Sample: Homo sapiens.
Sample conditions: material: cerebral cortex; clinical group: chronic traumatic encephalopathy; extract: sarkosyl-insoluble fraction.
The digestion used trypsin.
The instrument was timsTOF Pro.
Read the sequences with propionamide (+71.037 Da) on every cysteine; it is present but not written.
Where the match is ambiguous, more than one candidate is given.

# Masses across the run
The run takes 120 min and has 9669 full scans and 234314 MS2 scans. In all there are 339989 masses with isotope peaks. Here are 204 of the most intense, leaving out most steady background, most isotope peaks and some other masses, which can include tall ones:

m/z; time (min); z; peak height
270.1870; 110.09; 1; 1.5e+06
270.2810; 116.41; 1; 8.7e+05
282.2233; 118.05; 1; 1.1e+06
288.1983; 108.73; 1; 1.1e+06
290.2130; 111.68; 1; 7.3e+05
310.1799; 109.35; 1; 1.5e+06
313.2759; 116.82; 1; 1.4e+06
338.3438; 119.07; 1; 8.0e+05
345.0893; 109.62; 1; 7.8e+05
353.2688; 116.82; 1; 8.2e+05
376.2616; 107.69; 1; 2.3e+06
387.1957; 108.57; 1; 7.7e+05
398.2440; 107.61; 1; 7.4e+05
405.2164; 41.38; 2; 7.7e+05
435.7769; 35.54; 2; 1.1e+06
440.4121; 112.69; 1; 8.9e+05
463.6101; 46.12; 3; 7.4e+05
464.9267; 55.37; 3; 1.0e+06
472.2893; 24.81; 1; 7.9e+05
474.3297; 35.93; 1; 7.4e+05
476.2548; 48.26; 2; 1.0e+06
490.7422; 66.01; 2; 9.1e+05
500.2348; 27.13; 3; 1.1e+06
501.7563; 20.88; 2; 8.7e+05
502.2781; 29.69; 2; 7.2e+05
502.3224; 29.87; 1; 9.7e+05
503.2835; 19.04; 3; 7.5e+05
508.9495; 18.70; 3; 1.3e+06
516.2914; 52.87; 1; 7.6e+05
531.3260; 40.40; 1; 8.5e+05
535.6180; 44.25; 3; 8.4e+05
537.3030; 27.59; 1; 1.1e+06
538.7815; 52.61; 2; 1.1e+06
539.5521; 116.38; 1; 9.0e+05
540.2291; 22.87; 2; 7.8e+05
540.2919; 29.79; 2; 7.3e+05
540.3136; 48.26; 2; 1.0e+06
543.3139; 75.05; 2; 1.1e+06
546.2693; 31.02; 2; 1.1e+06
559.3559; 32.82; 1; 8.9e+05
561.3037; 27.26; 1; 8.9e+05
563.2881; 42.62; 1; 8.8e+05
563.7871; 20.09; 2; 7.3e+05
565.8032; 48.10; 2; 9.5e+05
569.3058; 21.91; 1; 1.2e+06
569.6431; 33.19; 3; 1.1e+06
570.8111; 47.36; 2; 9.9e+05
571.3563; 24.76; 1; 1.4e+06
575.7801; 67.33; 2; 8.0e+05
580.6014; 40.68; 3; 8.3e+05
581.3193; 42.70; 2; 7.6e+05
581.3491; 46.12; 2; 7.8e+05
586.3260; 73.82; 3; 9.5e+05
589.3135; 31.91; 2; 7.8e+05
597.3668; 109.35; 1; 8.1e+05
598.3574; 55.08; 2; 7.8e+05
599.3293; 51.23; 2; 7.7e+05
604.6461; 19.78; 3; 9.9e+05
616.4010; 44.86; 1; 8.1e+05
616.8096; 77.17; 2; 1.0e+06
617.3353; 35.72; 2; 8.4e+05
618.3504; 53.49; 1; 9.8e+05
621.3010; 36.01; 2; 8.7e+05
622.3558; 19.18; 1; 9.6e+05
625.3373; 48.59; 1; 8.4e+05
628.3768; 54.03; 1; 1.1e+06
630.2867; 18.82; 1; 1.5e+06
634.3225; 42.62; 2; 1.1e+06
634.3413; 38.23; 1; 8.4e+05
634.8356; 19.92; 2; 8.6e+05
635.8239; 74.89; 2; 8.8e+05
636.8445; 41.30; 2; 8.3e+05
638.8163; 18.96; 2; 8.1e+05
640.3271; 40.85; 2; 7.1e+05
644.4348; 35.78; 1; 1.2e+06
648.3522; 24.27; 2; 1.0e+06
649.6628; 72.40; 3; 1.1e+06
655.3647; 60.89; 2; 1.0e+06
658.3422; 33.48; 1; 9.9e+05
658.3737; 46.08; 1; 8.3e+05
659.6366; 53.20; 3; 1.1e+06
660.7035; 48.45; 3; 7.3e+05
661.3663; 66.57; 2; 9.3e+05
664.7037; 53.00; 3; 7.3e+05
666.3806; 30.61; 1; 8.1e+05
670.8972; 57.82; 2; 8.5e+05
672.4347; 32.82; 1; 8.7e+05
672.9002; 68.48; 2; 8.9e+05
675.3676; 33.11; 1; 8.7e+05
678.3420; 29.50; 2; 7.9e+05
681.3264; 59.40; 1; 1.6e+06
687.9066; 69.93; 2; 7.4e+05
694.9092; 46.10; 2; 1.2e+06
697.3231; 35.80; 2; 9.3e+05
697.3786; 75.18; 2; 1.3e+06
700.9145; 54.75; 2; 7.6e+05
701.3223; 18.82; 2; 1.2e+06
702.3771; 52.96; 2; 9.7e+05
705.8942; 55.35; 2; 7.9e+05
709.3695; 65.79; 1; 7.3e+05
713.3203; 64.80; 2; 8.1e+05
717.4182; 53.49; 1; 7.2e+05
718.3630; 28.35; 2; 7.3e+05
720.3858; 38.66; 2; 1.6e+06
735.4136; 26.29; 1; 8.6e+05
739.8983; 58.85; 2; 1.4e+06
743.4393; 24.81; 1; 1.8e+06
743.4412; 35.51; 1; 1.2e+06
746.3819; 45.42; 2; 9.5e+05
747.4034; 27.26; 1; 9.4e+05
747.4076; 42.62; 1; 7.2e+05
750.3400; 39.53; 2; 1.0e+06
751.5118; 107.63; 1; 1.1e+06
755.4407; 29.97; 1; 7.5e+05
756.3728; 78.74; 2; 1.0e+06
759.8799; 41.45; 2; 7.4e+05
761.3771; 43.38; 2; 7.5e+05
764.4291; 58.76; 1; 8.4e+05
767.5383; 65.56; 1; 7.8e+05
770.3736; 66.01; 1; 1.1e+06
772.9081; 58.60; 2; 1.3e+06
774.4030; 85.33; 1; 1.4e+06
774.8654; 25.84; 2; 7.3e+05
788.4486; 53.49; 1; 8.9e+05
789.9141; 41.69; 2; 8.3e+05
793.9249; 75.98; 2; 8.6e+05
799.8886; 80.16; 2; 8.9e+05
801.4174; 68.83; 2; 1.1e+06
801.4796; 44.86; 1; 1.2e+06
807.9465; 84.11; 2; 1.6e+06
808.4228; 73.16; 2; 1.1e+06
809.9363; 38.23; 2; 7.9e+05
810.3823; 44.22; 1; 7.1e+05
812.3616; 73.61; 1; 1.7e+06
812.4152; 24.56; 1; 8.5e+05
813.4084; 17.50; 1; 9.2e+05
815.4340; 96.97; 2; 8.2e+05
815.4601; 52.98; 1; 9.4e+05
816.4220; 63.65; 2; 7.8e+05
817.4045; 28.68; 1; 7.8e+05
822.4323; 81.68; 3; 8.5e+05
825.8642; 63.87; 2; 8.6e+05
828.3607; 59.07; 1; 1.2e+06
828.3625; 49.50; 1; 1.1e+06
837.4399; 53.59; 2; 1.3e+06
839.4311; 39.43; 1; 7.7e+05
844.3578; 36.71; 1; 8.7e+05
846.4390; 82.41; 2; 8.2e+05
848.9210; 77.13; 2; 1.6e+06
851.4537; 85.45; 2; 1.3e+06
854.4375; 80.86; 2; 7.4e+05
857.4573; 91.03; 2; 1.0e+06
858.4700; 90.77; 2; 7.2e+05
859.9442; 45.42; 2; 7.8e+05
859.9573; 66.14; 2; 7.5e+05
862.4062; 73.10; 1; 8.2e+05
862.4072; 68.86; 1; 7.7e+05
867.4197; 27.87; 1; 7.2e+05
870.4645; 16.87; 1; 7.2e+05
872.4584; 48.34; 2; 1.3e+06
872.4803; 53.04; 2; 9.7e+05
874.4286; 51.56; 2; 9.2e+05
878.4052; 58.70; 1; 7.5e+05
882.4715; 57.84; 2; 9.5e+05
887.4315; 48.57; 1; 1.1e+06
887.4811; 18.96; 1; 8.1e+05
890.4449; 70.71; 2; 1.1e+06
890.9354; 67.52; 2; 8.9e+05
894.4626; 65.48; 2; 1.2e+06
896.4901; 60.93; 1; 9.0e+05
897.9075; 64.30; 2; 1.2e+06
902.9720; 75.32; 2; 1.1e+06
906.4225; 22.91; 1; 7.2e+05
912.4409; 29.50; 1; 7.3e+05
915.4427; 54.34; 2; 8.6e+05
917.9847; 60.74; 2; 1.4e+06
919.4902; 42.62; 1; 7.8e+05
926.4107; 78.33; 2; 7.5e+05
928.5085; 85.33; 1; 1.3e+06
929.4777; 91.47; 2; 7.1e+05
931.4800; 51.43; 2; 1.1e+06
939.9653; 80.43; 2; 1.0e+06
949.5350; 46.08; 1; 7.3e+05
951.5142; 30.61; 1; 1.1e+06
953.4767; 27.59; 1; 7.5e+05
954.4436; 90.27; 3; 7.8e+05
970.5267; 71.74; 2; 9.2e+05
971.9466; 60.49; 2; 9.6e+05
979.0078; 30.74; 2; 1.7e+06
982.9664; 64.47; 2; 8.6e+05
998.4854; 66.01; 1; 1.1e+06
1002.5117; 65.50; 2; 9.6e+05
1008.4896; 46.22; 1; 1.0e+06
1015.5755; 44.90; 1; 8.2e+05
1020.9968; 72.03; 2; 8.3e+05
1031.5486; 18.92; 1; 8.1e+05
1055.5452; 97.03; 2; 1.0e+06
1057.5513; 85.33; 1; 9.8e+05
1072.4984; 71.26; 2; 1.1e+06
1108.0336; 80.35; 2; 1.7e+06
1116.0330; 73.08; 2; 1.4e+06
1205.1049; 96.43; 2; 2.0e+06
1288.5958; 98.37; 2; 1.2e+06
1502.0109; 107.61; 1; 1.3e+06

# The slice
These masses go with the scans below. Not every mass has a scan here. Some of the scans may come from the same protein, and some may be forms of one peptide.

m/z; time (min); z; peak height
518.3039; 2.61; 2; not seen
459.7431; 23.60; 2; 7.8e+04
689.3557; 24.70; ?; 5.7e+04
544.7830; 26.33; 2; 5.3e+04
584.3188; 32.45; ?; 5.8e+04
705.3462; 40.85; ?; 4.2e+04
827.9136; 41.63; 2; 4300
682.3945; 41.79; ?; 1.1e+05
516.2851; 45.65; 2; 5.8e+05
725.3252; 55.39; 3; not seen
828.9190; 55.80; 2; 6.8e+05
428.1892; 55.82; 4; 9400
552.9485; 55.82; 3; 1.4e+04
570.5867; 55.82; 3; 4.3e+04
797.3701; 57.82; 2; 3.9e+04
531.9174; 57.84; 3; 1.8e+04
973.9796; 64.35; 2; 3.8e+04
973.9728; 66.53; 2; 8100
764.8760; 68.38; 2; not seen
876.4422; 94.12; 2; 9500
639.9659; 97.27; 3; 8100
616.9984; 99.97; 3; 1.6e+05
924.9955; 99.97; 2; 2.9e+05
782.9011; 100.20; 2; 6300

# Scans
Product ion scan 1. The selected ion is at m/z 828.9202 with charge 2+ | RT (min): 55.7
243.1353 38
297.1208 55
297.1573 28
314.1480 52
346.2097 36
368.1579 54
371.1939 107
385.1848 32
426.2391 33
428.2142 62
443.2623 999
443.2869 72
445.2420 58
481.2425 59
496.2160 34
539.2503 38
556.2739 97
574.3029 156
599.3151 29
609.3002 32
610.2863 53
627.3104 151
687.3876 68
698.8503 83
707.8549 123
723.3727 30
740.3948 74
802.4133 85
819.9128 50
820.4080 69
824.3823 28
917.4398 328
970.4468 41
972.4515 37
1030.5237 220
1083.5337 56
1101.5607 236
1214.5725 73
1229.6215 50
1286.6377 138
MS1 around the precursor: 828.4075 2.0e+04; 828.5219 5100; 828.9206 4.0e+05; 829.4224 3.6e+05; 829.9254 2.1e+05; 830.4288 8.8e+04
Fragment assignments: 346.21 = y3, 443.26 = y4, 574.30 = y5, 687.39 = y6, 802.41 = y7, 917.44 = y8, 1030.52 = y9, 1101.56 = y10, 1229.62 = y11, 1286.64 = y12, 707.85 = y13++, 243.14 = b2, 371.19 = b3, 428.21 = b4, 556.27 = b5, 627.31 = b6, 740.39 = b7, 970.45 = b9, 1083.53 = b10, 1214.57 = b11, 426.24 = y4-NH3, 698.85 = y13-H2O++, 539.25 = b5-NH3, 609.30 = b6-H2O, 610.29 = b6-NH3, 723.37 = b7-NH3, 599.32 = a6, 819.91 = parent-H2O++, 820.41 = parent-NH3++, 297.16 = internal PAQ, 314.15 = internal QGQ, 385.18 = internal QGQA
Likeliest peptide: LEQGQAIDDLMPAQK
Estimated probability: 0.99
Protein: Creatine kinase B-type (CKB, P12277)

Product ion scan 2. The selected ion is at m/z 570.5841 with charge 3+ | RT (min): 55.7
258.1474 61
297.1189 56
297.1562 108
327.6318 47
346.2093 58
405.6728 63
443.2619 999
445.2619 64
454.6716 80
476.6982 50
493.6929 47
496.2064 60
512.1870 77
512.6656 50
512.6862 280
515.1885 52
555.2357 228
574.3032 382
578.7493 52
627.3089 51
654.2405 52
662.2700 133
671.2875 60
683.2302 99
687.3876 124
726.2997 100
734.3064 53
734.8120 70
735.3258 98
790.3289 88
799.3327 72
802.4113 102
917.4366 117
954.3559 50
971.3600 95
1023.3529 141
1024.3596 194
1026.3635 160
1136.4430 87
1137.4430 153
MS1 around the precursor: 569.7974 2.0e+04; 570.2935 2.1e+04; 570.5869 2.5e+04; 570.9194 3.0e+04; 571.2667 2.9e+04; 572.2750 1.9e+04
Compared with scan 1, this peptide measures about 52.90 Da heavier. Recurring here: scan 1's b6, y3, y4, y5, y6 and y7. Moved by the same mass, divided by the ion's charge: that scan's b9 to 1023.35, b10 to 1136.44, y13++ to 734.31.
Fragment assignments: 346.21 = y3, 443.26 = y4, 574.30 = y5, 687.39 = y6, 802.41 = y7, 734.31 = y13++, 627.31 = b6, 1023.35 = b9, 1136.44 = b10, 258.15 = y2-NH3, 1137.44 = y10-NH3, 790.33 = y14-NH3++, 297.16 = internal PAQ, 734.81 = y13++ M+1
Likeliest peptide: LEQGQAIDDLMPAQK and an iron(III) ion in place of three protons (+52.911 Da), position not fixed by the fragments
Estimated probability: 0.90
Protein: Creatine kinase B-type (CKB, P12277)

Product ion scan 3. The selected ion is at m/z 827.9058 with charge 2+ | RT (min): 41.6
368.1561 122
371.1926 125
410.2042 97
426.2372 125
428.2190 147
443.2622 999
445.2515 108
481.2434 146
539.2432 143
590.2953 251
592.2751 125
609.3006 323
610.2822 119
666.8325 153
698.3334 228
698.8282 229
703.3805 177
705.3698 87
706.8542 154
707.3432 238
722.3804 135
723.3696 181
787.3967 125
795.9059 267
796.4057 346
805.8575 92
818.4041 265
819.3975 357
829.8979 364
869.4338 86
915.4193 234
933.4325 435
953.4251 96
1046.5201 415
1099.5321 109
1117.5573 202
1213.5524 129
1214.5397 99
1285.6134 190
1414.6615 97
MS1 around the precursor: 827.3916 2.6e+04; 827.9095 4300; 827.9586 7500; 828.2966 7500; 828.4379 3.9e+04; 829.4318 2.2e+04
Fragment assignments: no ion series assigned
Likeliest peptide: none found

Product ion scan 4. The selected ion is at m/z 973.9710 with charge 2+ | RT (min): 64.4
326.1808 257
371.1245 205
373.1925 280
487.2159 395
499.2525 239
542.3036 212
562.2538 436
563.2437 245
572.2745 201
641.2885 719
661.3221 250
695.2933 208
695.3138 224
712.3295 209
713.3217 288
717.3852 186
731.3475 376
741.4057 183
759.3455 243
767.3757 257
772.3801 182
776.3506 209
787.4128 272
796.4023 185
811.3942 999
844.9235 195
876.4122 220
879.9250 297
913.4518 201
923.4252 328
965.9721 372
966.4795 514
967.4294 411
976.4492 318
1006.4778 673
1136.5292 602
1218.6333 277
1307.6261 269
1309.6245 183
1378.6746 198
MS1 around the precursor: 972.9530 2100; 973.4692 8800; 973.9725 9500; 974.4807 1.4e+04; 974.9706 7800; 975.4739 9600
Fragment assignments: 562.25 = y5, 661.32 = y6, 776.35 = y7, 923.43 = y8, 1136.53 = y11, 487.22 = b6, 641.29 = b8, 712.33 = b9, 811.39 = b10, 1006.48 = b13-H2O
Likeliest peptide: GTGGVDT[Dehydrated]AAVGGVFDVSNADR
Estimated probability: 0.25
Close rivals: GT[Dehydrated]GGVDTAAVGGVFDVSNADR (0.05)
Localization is not certain.
Protein: Creatine kinase B-type (CKB, P12277), if the peptide is right

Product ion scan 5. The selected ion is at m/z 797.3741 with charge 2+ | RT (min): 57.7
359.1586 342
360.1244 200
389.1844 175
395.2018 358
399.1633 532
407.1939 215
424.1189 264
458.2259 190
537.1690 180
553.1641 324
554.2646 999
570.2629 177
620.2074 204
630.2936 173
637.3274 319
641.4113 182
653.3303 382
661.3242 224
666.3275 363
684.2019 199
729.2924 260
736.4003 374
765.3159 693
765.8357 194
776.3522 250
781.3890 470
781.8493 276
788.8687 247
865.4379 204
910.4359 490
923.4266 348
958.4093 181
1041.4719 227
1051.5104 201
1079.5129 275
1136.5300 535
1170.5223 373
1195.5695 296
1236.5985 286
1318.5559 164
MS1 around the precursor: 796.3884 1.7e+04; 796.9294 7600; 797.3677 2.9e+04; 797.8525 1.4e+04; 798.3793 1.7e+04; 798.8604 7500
Fragment assignments: 661.32 = y6, 776.35 = y7, 923.43 = y8, 1079.51 = y10, 1136.53 = y11, 359.16 = b4, 458.23 = b5, 554.26 = b7-H2O, 653.33 = b8-H2O, 788.87 = parent-NH3++
Likeliest peptide: DTAAVGGVFDVSNADR
Estimated probability: 0.90
Protein: Creatine kinase B-type (CKB, P12277)

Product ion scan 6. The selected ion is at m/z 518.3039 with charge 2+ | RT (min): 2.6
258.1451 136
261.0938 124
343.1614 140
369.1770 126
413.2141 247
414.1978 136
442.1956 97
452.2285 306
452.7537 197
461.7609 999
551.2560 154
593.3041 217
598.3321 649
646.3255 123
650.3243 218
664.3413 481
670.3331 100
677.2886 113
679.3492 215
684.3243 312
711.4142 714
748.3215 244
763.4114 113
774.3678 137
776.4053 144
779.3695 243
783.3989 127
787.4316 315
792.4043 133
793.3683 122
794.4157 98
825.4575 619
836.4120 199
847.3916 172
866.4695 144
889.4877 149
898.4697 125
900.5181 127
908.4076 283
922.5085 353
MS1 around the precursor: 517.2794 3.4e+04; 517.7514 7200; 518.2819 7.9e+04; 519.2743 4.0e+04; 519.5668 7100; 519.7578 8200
Fragment assignments: 413.21 = y3, 598.33 = y5, 711.41 = y6, 825.46 = y7, 922.51 = y8, 461.76 = y8++, 889.49 = b8, 258.15 = y2-H2O, 452.75 = y8-H2O++, 452.23 = internal GKHE
Likeliest peptide: LPNLGKHEK
Estimated probability: 0.99
Protein: Creatine kinase B-type (CKB, P12277)

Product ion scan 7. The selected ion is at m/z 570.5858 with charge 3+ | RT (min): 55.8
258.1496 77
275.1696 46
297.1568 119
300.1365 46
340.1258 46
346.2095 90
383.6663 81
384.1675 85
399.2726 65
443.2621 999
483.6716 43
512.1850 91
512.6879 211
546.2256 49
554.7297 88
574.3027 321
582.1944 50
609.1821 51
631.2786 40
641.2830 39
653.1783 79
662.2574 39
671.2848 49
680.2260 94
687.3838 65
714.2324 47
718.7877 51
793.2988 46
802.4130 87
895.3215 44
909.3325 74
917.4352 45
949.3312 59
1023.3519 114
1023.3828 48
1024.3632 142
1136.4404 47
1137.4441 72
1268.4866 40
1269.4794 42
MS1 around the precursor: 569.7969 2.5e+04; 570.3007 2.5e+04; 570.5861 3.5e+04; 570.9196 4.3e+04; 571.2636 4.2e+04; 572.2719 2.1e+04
Same precursor as scan 2 and at about the same time. A modification may sit on another residue here, which would move the fragments between the two sites. The peaks in common include that scan's b9, b10, y3, y4, y5, y6 and y7.
Fragment assignments: 275.17 = y2, 346.21 = y3, 443.26 = y4, 574.30 = y5, 687.38 = y6, 802.41 = y7, 917.44 = y8, 609.18 = b5, 680.23 = b6, 793.30 = b7, 1023.35 = b9, 1136.44 = b10, 258.15 = y2-NH3, 297.16 = internal PAQ, 300.14 = internal MPA, 1024.36 = b9 M+1
Likeliest peptide: LEQGQAIDDLMPAQK, carrying an iron(III) ion in place of three protons (+52.911 Da) at an undetermined site
Estimated probability: 0.90
Protein: Creatine kinase B-type (CKB, P12277)

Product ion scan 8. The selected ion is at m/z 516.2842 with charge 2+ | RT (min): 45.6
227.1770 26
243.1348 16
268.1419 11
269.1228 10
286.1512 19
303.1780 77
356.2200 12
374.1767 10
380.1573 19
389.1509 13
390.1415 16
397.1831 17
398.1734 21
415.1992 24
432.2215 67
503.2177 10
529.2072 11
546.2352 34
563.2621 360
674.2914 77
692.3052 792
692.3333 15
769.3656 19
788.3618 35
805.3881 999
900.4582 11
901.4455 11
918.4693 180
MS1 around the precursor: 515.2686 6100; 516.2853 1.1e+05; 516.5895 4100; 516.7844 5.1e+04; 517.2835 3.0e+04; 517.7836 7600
Fragment assignments: 303.18 = y2, 432.22 = y3, 563.26 = y4, 692.31 = y5, 805.39 = y6, 918.47 = y7, 227.18 = b2, 286.15 = y2-NH3, 415.20 = y3-NH3, 546.24 = y4-NH3, 674.29 = y5-H2O, 788.36 = y6-NH3, 900.46 = y7-H2O, 901.45 = y7-NH3, 243.13 = internal IE, 356.22 = internal LIE, 374.18 = internal IEM, 389.15 = internal MEQ, 503.22 = internal IEME
Likeliest peptide: LLIEMEQR
Estimated probability: 0.99
Protein: Creatine kinase B-type (CKB, P12277)

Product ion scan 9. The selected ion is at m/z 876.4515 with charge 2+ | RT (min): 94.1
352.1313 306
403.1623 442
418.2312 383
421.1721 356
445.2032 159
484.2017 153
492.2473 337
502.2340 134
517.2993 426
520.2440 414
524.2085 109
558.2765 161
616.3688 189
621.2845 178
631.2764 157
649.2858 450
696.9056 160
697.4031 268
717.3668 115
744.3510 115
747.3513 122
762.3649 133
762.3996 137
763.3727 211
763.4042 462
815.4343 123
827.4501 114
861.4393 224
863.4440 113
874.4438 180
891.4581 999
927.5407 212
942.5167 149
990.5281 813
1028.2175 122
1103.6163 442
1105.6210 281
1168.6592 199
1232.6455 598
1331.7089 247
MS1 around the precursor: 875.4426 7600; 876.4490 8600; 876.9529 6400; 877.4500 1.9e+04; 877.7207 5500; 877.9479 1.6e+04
Fragment assignments: 418.23 = y4, 517.30 = y5, 616.37 = y6, 763.40 = y7, 891.46 = y8, 990.53 = y9, 1103.62 = y10, 1232.65 = y11, 421.17 = b4, 520.24 = b5, 649.29 = b6, 762.36 = b7, 861.44 = b8, 874.44 = y8-NH3, 1168.66 = y11-CH4SO, 403.16 = b4-H2O, 502.23 = b5-H2O, 631.28 = b6-H2O, 744.35 = b7-H2O, 492.25 = a5
Likeliest peptide: GFSEVELVQM[Oxidation]VVDGVK
Estimated probability: 0.99
Protein: Creatine kinase B-type (CKB, P12277)

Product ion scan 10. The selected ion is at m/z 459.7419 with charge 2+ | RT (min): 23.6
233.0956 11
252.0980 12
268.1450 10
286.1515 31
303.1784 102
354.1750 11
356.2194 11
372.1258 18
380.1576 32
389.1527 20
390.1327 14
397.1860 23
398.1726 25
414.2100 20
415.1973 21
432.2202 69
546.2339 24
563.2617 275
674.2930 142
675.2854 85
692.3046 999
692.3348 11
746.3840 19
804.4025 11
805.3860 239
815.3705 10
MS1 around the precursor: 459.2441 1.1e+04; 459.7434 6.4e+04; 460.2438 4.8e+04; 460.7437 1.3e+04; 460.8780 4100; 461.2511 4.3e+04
Relative to scan 8, this peptide measures about 113.08 Da lighter. Shared peaks include that scan's y2, y3, y4, y5 and y6.
Fragment assignments: 303.18 = y2, 432.22 = y3, 563.26 = y4, 692.30 = y5, 805.39 = y6, 356.22 = b3, 286.15 = y2-NH3, 414.21 = y3-H2O, 415.20 = y3-NH3, 546.23 = y4-NH3, 674.29 = y5-H2O, 372.13 = internal EME-H2O, 389.15 = internal MEQ, 390.13 = internal EME
Likeliest peptide: LIEMEQR
Estimated probability: 0.99
Protein: Creatine kinase B-type (CKB, P12277)

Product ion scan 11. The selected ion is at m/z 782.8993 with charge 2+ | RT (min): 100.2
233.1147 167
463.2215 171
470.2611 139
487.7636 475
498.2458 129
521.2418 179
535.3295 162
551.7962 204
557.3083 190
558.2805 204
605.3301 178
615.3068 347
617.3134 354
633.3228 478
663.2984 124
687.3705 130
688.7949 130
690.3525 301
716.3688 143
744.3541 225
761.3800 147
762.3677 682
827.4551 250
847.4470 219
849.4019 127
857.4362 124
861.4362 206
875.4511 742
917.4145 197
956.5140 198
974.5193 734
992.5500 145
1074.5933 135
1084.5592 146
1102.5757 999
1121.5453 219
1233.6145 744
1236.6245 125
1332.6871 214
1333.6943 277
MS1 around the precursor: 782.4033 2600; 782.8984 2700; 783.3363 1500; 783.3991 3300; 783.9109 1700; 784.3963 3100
Fragment assignments: 233.11 = y2, 463.22 = y4, 690.35 = y6, 633.32 = b6, 762.37 = b7, 875.45 = b8, 974.52 = b9, 1102.58 = b10, 1233.61 = b11, 1332.69 = b12, 615.31 = b6-H2O, 744.35 = b7-H2O, 857.44 = b8-H2O, 956.51 = b9-H2O, 1084.56 = b10-H2O, 605.33 = a6, 470.26 = internal ELVQ, 1333.69 = b12 M+1
Likeliest peptide: LGFSEVELVQMVVD
Estimated probability: 0.99
Protein: Creatine kinase B-type (CKB, P12277)

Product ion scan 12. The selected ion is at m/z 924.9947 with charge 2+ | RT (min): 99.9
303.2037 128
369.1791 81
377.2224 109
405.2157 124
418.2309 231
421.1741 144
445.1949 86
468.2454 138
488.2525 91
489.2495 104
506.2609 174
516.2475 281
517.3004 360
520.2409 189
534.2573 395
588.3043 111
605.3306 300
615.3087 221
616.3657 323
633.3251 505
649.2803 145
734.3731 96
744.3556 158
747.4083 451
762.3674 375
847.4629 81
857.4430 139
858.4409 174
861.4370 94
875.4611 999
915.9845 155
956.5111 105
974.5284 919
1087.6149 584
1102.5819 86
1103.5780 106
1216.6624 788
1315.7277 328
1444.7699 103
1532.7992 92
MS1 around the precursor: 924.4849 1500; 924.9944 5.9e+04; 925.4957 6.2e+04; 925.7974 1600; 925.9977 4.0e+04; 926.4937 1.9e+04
Against scan 11, this peptide measures about 284.19 Da heavier. The peaks in common include scan 11's b6, b7, b8, b9 and b10. Moved by the same mass: that scan's y2 to 517.30 (y5 here), y4 to 747.41 (y7 here).
Fragment assignments: 303.20 = y3, 418.23 = y4, 517.30 = y5, 616.37 = y6, 747.41 = y7, 1087.61 = y10, 1216.66 = y11, 1315.73 = y12, 1444.77 = y13, 405.22 = b4, 534.26 = b5, 633.33 = b6, 762.37 = b7, 875.46 = b8, 974.53 = b9, 1102.58 = b10, 858.44 = y8-NH3, 516.25 = b5-H2O, 615.31 = b6-H2O, 744.36 = b7-H2O, 857.44 = b8-H2O, 956.51 = b9-H2O, 377.22 = a4, 506.26 = a5, 605.33 = a6, 734.37 = a7, 847.46 = a8, 915.98 = parent-H2O++, 421.17 = internal GFSE, 445.19 = internal SEVE, 1103.58 = b10 M+1
Likeliest peptide: LGFSEVELVQMVVDGVK
Estimated probability: 0.99
Protein: Creatine kinase B-type (CKB, P12277)

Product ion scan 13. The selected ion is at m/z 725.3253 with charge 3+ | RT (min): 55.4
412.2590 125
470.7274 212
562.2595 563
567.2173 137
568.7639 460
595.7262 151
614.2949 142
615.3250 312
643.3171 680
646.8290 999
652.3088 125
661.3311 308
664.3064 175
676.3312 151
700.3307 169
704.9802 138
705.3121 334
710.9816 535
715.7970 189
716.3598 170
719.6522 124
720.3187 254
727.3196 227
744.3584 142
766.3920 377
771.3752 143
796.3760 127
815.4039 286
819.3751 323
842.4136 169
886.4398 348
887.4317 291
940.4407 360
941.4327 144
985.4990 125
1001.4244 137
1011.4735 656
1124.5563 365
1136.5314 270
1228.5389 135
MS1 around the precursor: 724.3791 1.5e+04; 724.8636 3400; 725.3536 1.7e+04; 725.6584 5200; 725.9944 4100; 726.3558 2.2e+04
Fragment assignments: 562.26 = y5, 661.33 = y6, 715.80 = y14++, 643.32 = b7, 744.36 = b8, 815.40 = b9, 886.44 = b10, 985.50 = b11, 615.33 = a7, 719.65 = parent-NH3+++
Likeliest peptide: RGTGGVDTAAVGGVFDVSNADR, carrying an iron(III) ion in place of three protons (+52.911 Da) at an undetermined site
Estimated probability: 0.40
Protein: Creatine kinase B-type (CKB, P12277), if the peptide is right

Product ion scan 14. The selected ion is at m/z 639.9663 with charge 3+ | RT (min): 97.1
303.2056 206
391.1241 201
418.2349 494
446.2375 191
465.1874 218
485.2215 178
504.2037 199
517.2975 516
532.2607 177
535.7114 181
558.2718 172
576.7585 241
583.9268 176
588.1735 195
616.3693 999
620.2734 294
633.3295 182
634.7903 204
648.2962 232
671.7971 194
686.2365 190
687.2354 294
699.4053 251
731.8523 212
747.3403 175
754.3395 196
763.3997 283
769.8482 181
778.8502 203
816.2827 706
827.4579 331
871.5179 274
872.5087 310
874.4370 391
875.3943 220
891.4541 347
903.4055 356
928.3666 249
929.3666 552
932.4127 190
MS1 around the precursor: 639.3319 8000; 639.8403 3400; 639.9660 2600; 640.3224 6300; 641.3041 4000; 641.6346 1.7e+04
Compared with scan 12, the neutral mass is about 68.90 Da heavier. Recurring here: that scan's y3, y4, y5 and y6.
Fragment assignments: 303.21 = y3, 418.23 = y4, 517.30 = y5, 616.37 = y6, 763.40 = y7, 891.45 = y8, 446.24 = y8++, 686.24 = b6, 928.37 = b8, 699.41 = y7-CH4SO, 874.44 = y8-NH3
Likeliest peptide: LGFSEVELVQM[Oxidation]VVDGVK and an iron(III) ion in place of three protons (+52.911 Da), position not fixed by the fragments
Estimated probability: 0.90
Protein: Creatine kinase B-type (CKB, P12277)

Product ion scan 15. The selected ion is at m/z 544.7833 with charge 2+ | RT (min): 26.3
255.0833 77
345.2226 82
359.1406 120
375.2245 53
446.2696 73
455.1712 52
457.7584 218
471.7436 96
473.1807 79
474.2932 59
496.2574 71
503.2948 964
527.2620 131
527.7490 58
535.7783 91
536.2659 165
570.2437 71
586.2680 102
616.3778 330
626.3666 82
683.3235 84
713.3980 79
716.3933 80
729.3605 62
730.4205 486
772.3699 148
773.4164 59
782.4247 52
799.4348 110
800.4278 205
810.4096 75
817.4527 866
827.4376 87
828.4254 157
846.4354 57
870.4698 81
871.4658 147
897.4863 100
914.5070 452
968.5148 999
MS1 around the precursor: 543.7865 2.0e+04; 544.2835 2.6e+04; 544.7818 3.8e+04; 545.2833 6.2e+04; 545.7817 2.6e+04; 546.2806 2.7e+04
Fragment assignments: 345.22 = y3, 446.27 = y4, 503.29 = y5, 616.38 = y6, 730.42 = y7, 817.45 = y8, 914.51 = y9, 457.76 = y9++, 359.14 = b3, 473.18 = b4, 586.27 = b5, 713.40 = y7-NH3, 799.43 = y8-H2O, 800.43 = y8-NH3, 897.49 = y9-NH3, 455.17 = b4-H2O, 535.78 = parent-H2O++, 536.27 = parent-NH3++
Likeliest peptide: CPSNLGTGLR
Estimated probability: 0.99
Protein: Creatine kinase B-type (CKB, P12277) (or a close relative)

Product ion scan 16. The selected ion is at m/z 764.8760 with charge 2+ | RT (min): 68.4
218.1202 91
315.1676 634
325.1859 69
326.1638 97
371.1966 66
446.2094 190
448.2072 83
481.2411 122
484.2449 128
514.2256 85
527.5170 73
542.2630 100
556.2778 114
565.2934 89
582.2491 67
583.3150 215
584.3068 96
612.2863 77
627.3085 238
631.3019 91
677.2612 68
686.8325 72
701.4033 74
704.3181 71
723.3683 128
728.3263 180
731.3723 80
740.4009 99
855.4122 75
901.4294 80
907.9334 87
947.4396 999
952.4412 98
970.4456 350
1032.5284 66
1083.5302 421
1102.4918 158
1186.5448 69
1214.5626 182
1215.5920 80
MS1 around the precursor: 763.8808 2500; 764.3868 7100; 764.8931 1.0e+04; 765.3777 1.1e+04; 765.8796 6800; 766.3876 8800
Compared with scan 1, this peptide measures about 128.09 Da lighter. The peaks in common include that scan's b3, b5, b6, b7, b9, b10 and b11. Moved by the same mass: that scan's y4 to 315.17 (y3 here), y5 to 446.21 (y4 here).
Fragment assignments: 315.17 = y3, 446.21 = y4, 371.20 = b3, 556.28 = b5, 627.31 = b6, 740.40 = b7, 855.41 = b8, 970.45 = b9, 1083.53 = b10, 1214.56 = b11, 542.26 = y5-NH3, 723.37 = b7-NH3, 952.44 = b9-H2O
Likeliest peptide: LEQGQAIDDLMPAQ
Estimated probability: 0.99
Protein: Creatine kinase B-type (CKB, P12277)

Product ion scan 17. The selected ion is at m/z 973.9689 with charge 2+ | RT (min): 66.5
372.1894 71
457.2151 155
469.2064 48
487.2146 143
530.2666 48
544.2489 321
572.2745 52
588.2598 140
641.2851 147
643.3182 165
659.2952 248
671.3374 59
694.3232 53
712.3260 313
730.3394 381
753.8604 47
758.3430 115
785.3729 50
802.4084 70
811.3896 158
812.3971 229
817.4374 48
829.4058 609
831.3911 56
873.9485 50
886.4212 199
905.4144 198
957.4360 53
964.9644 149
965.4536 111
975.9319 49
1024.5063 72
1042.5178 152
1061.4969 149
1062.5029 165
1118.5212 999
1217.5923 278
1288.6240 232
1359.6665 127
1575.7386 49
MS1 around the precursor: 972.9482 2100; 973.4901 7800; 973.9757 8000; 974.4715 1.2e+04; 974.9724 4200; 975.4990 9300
Fragment assignments: 457.22 = y4, 544.25 = y5, 643.32 = y6, 758.34 = y7, 905.41 = y8, 1061.50 = y10, 1118.52 = y11, 1217.59 = y12, 1288.62 = y13, 1359.67 = y14, 1575.74 = y16, 372.19 = b5, 487.21 = b6, 588.26 = b7, 659.30 = b8, 730.34 = b9, 829.41 = b10, 886.42 = b11, 1042.52 = b13, 671.34 = y14-H2O++, 469.21 = b6-H2O, 641.29 = b8-H2O, 712.33 = b9-H2O, 811.39 = b10-H2O, 1024.51 = b13-H2O, 964.96 = parent-H2O++, 965.45 = parent-NH3++, 1062.50 = y10 M+1
Likeliest peptide: GTGGVDTAAVGGVFDVSNAD[Dehydrated]R
Estimated probability: 0.75
Close rivals: GTGGVDTAAVGGVFDVS[Dehydrated]NADR (0.10)
Localization is not certain.
Protein: Creatine kinase B-type (CKB, P12277)

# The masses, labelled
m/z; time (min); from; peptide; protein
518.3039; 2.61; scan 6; LPNLGKHEK; CKB
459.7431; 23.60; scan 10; LIEMEQR; CKB
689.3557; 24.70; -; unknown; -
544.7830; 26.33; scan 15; CPSNLGTGLR; CKB (or a close relative)
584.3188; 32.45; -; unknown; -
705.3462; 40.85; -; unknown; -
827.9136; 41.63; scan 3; unknown; -
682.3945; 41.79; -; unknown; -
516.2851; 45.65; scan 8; LLIEMEQR; CKB
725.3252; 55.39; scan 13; RGTGGVDTAAVGGVFDVSNADR + an iron(III) ion in place of three protons (+52.911 Da) (site open) (only a guess); CKB, if the peptide is right
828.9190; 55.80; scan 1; LEQGQAIDDLMPAQK; CKB
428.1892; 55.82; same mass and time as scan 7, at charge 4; LEQGQAIDDLMPAQK with an iron(III) ion in place of three protons (+52.911 Da) (unlocalised); CKB
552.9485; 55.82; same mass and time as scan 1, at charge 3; LEQGQAIDDLMPAQK; CKB
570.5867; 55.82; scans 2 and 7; LEQGQAIDDLMPAQK, carrying an iron(III) ion in place of three protons (+52.911 Da) at an undetermined site; CKB
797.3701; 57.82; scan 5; DTAAVGGVFDVSNADR; CKB
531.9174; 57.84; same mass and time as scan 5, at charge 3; DTAAVGGVFDVSNADR; CKB
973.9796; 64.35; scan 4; GTGGVDT[Dehydrated]AAVGGVFDVSNADR (only a guess); CKB, if the peptide is right
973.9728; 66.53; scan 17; GTGGVDTAAVGGVFDVSNAD[Dehydrated]R (site uncertain); CKB
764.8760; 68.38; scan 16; LEQGQAIDDLMPAQ; CKB
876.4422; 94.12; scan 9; GFSEVELVQM[Oxidation]VVDGVK; CKB
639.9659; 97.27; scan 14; LGFSEVELVQM[Oxidation]VVDGVK with an iron(III) ion in place of three protons (+52.911 Da); the site is not settled; CKB
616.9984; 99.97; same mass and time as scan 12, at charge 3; LGFSEVELVQMVVDGVK; CKB
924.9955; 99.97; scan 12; LGFSEVELVQMVVDGVK; CKB
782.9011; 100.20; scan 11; LGFSEVELVQMVVD; CKB

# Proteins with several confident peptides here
- Scans 1, 2, 5, 6, 7, 8, 9, 10, 11, 12, 14, 15, 16 and 17: 11 peptides of Creatine kinase B-type (CKB, P12277). These scans cover residues 283-292, 299-307 and 321-381 of its 381 residues. 1 of the peptides could also come from a close relative. Scans 4 and 13 may belong here too.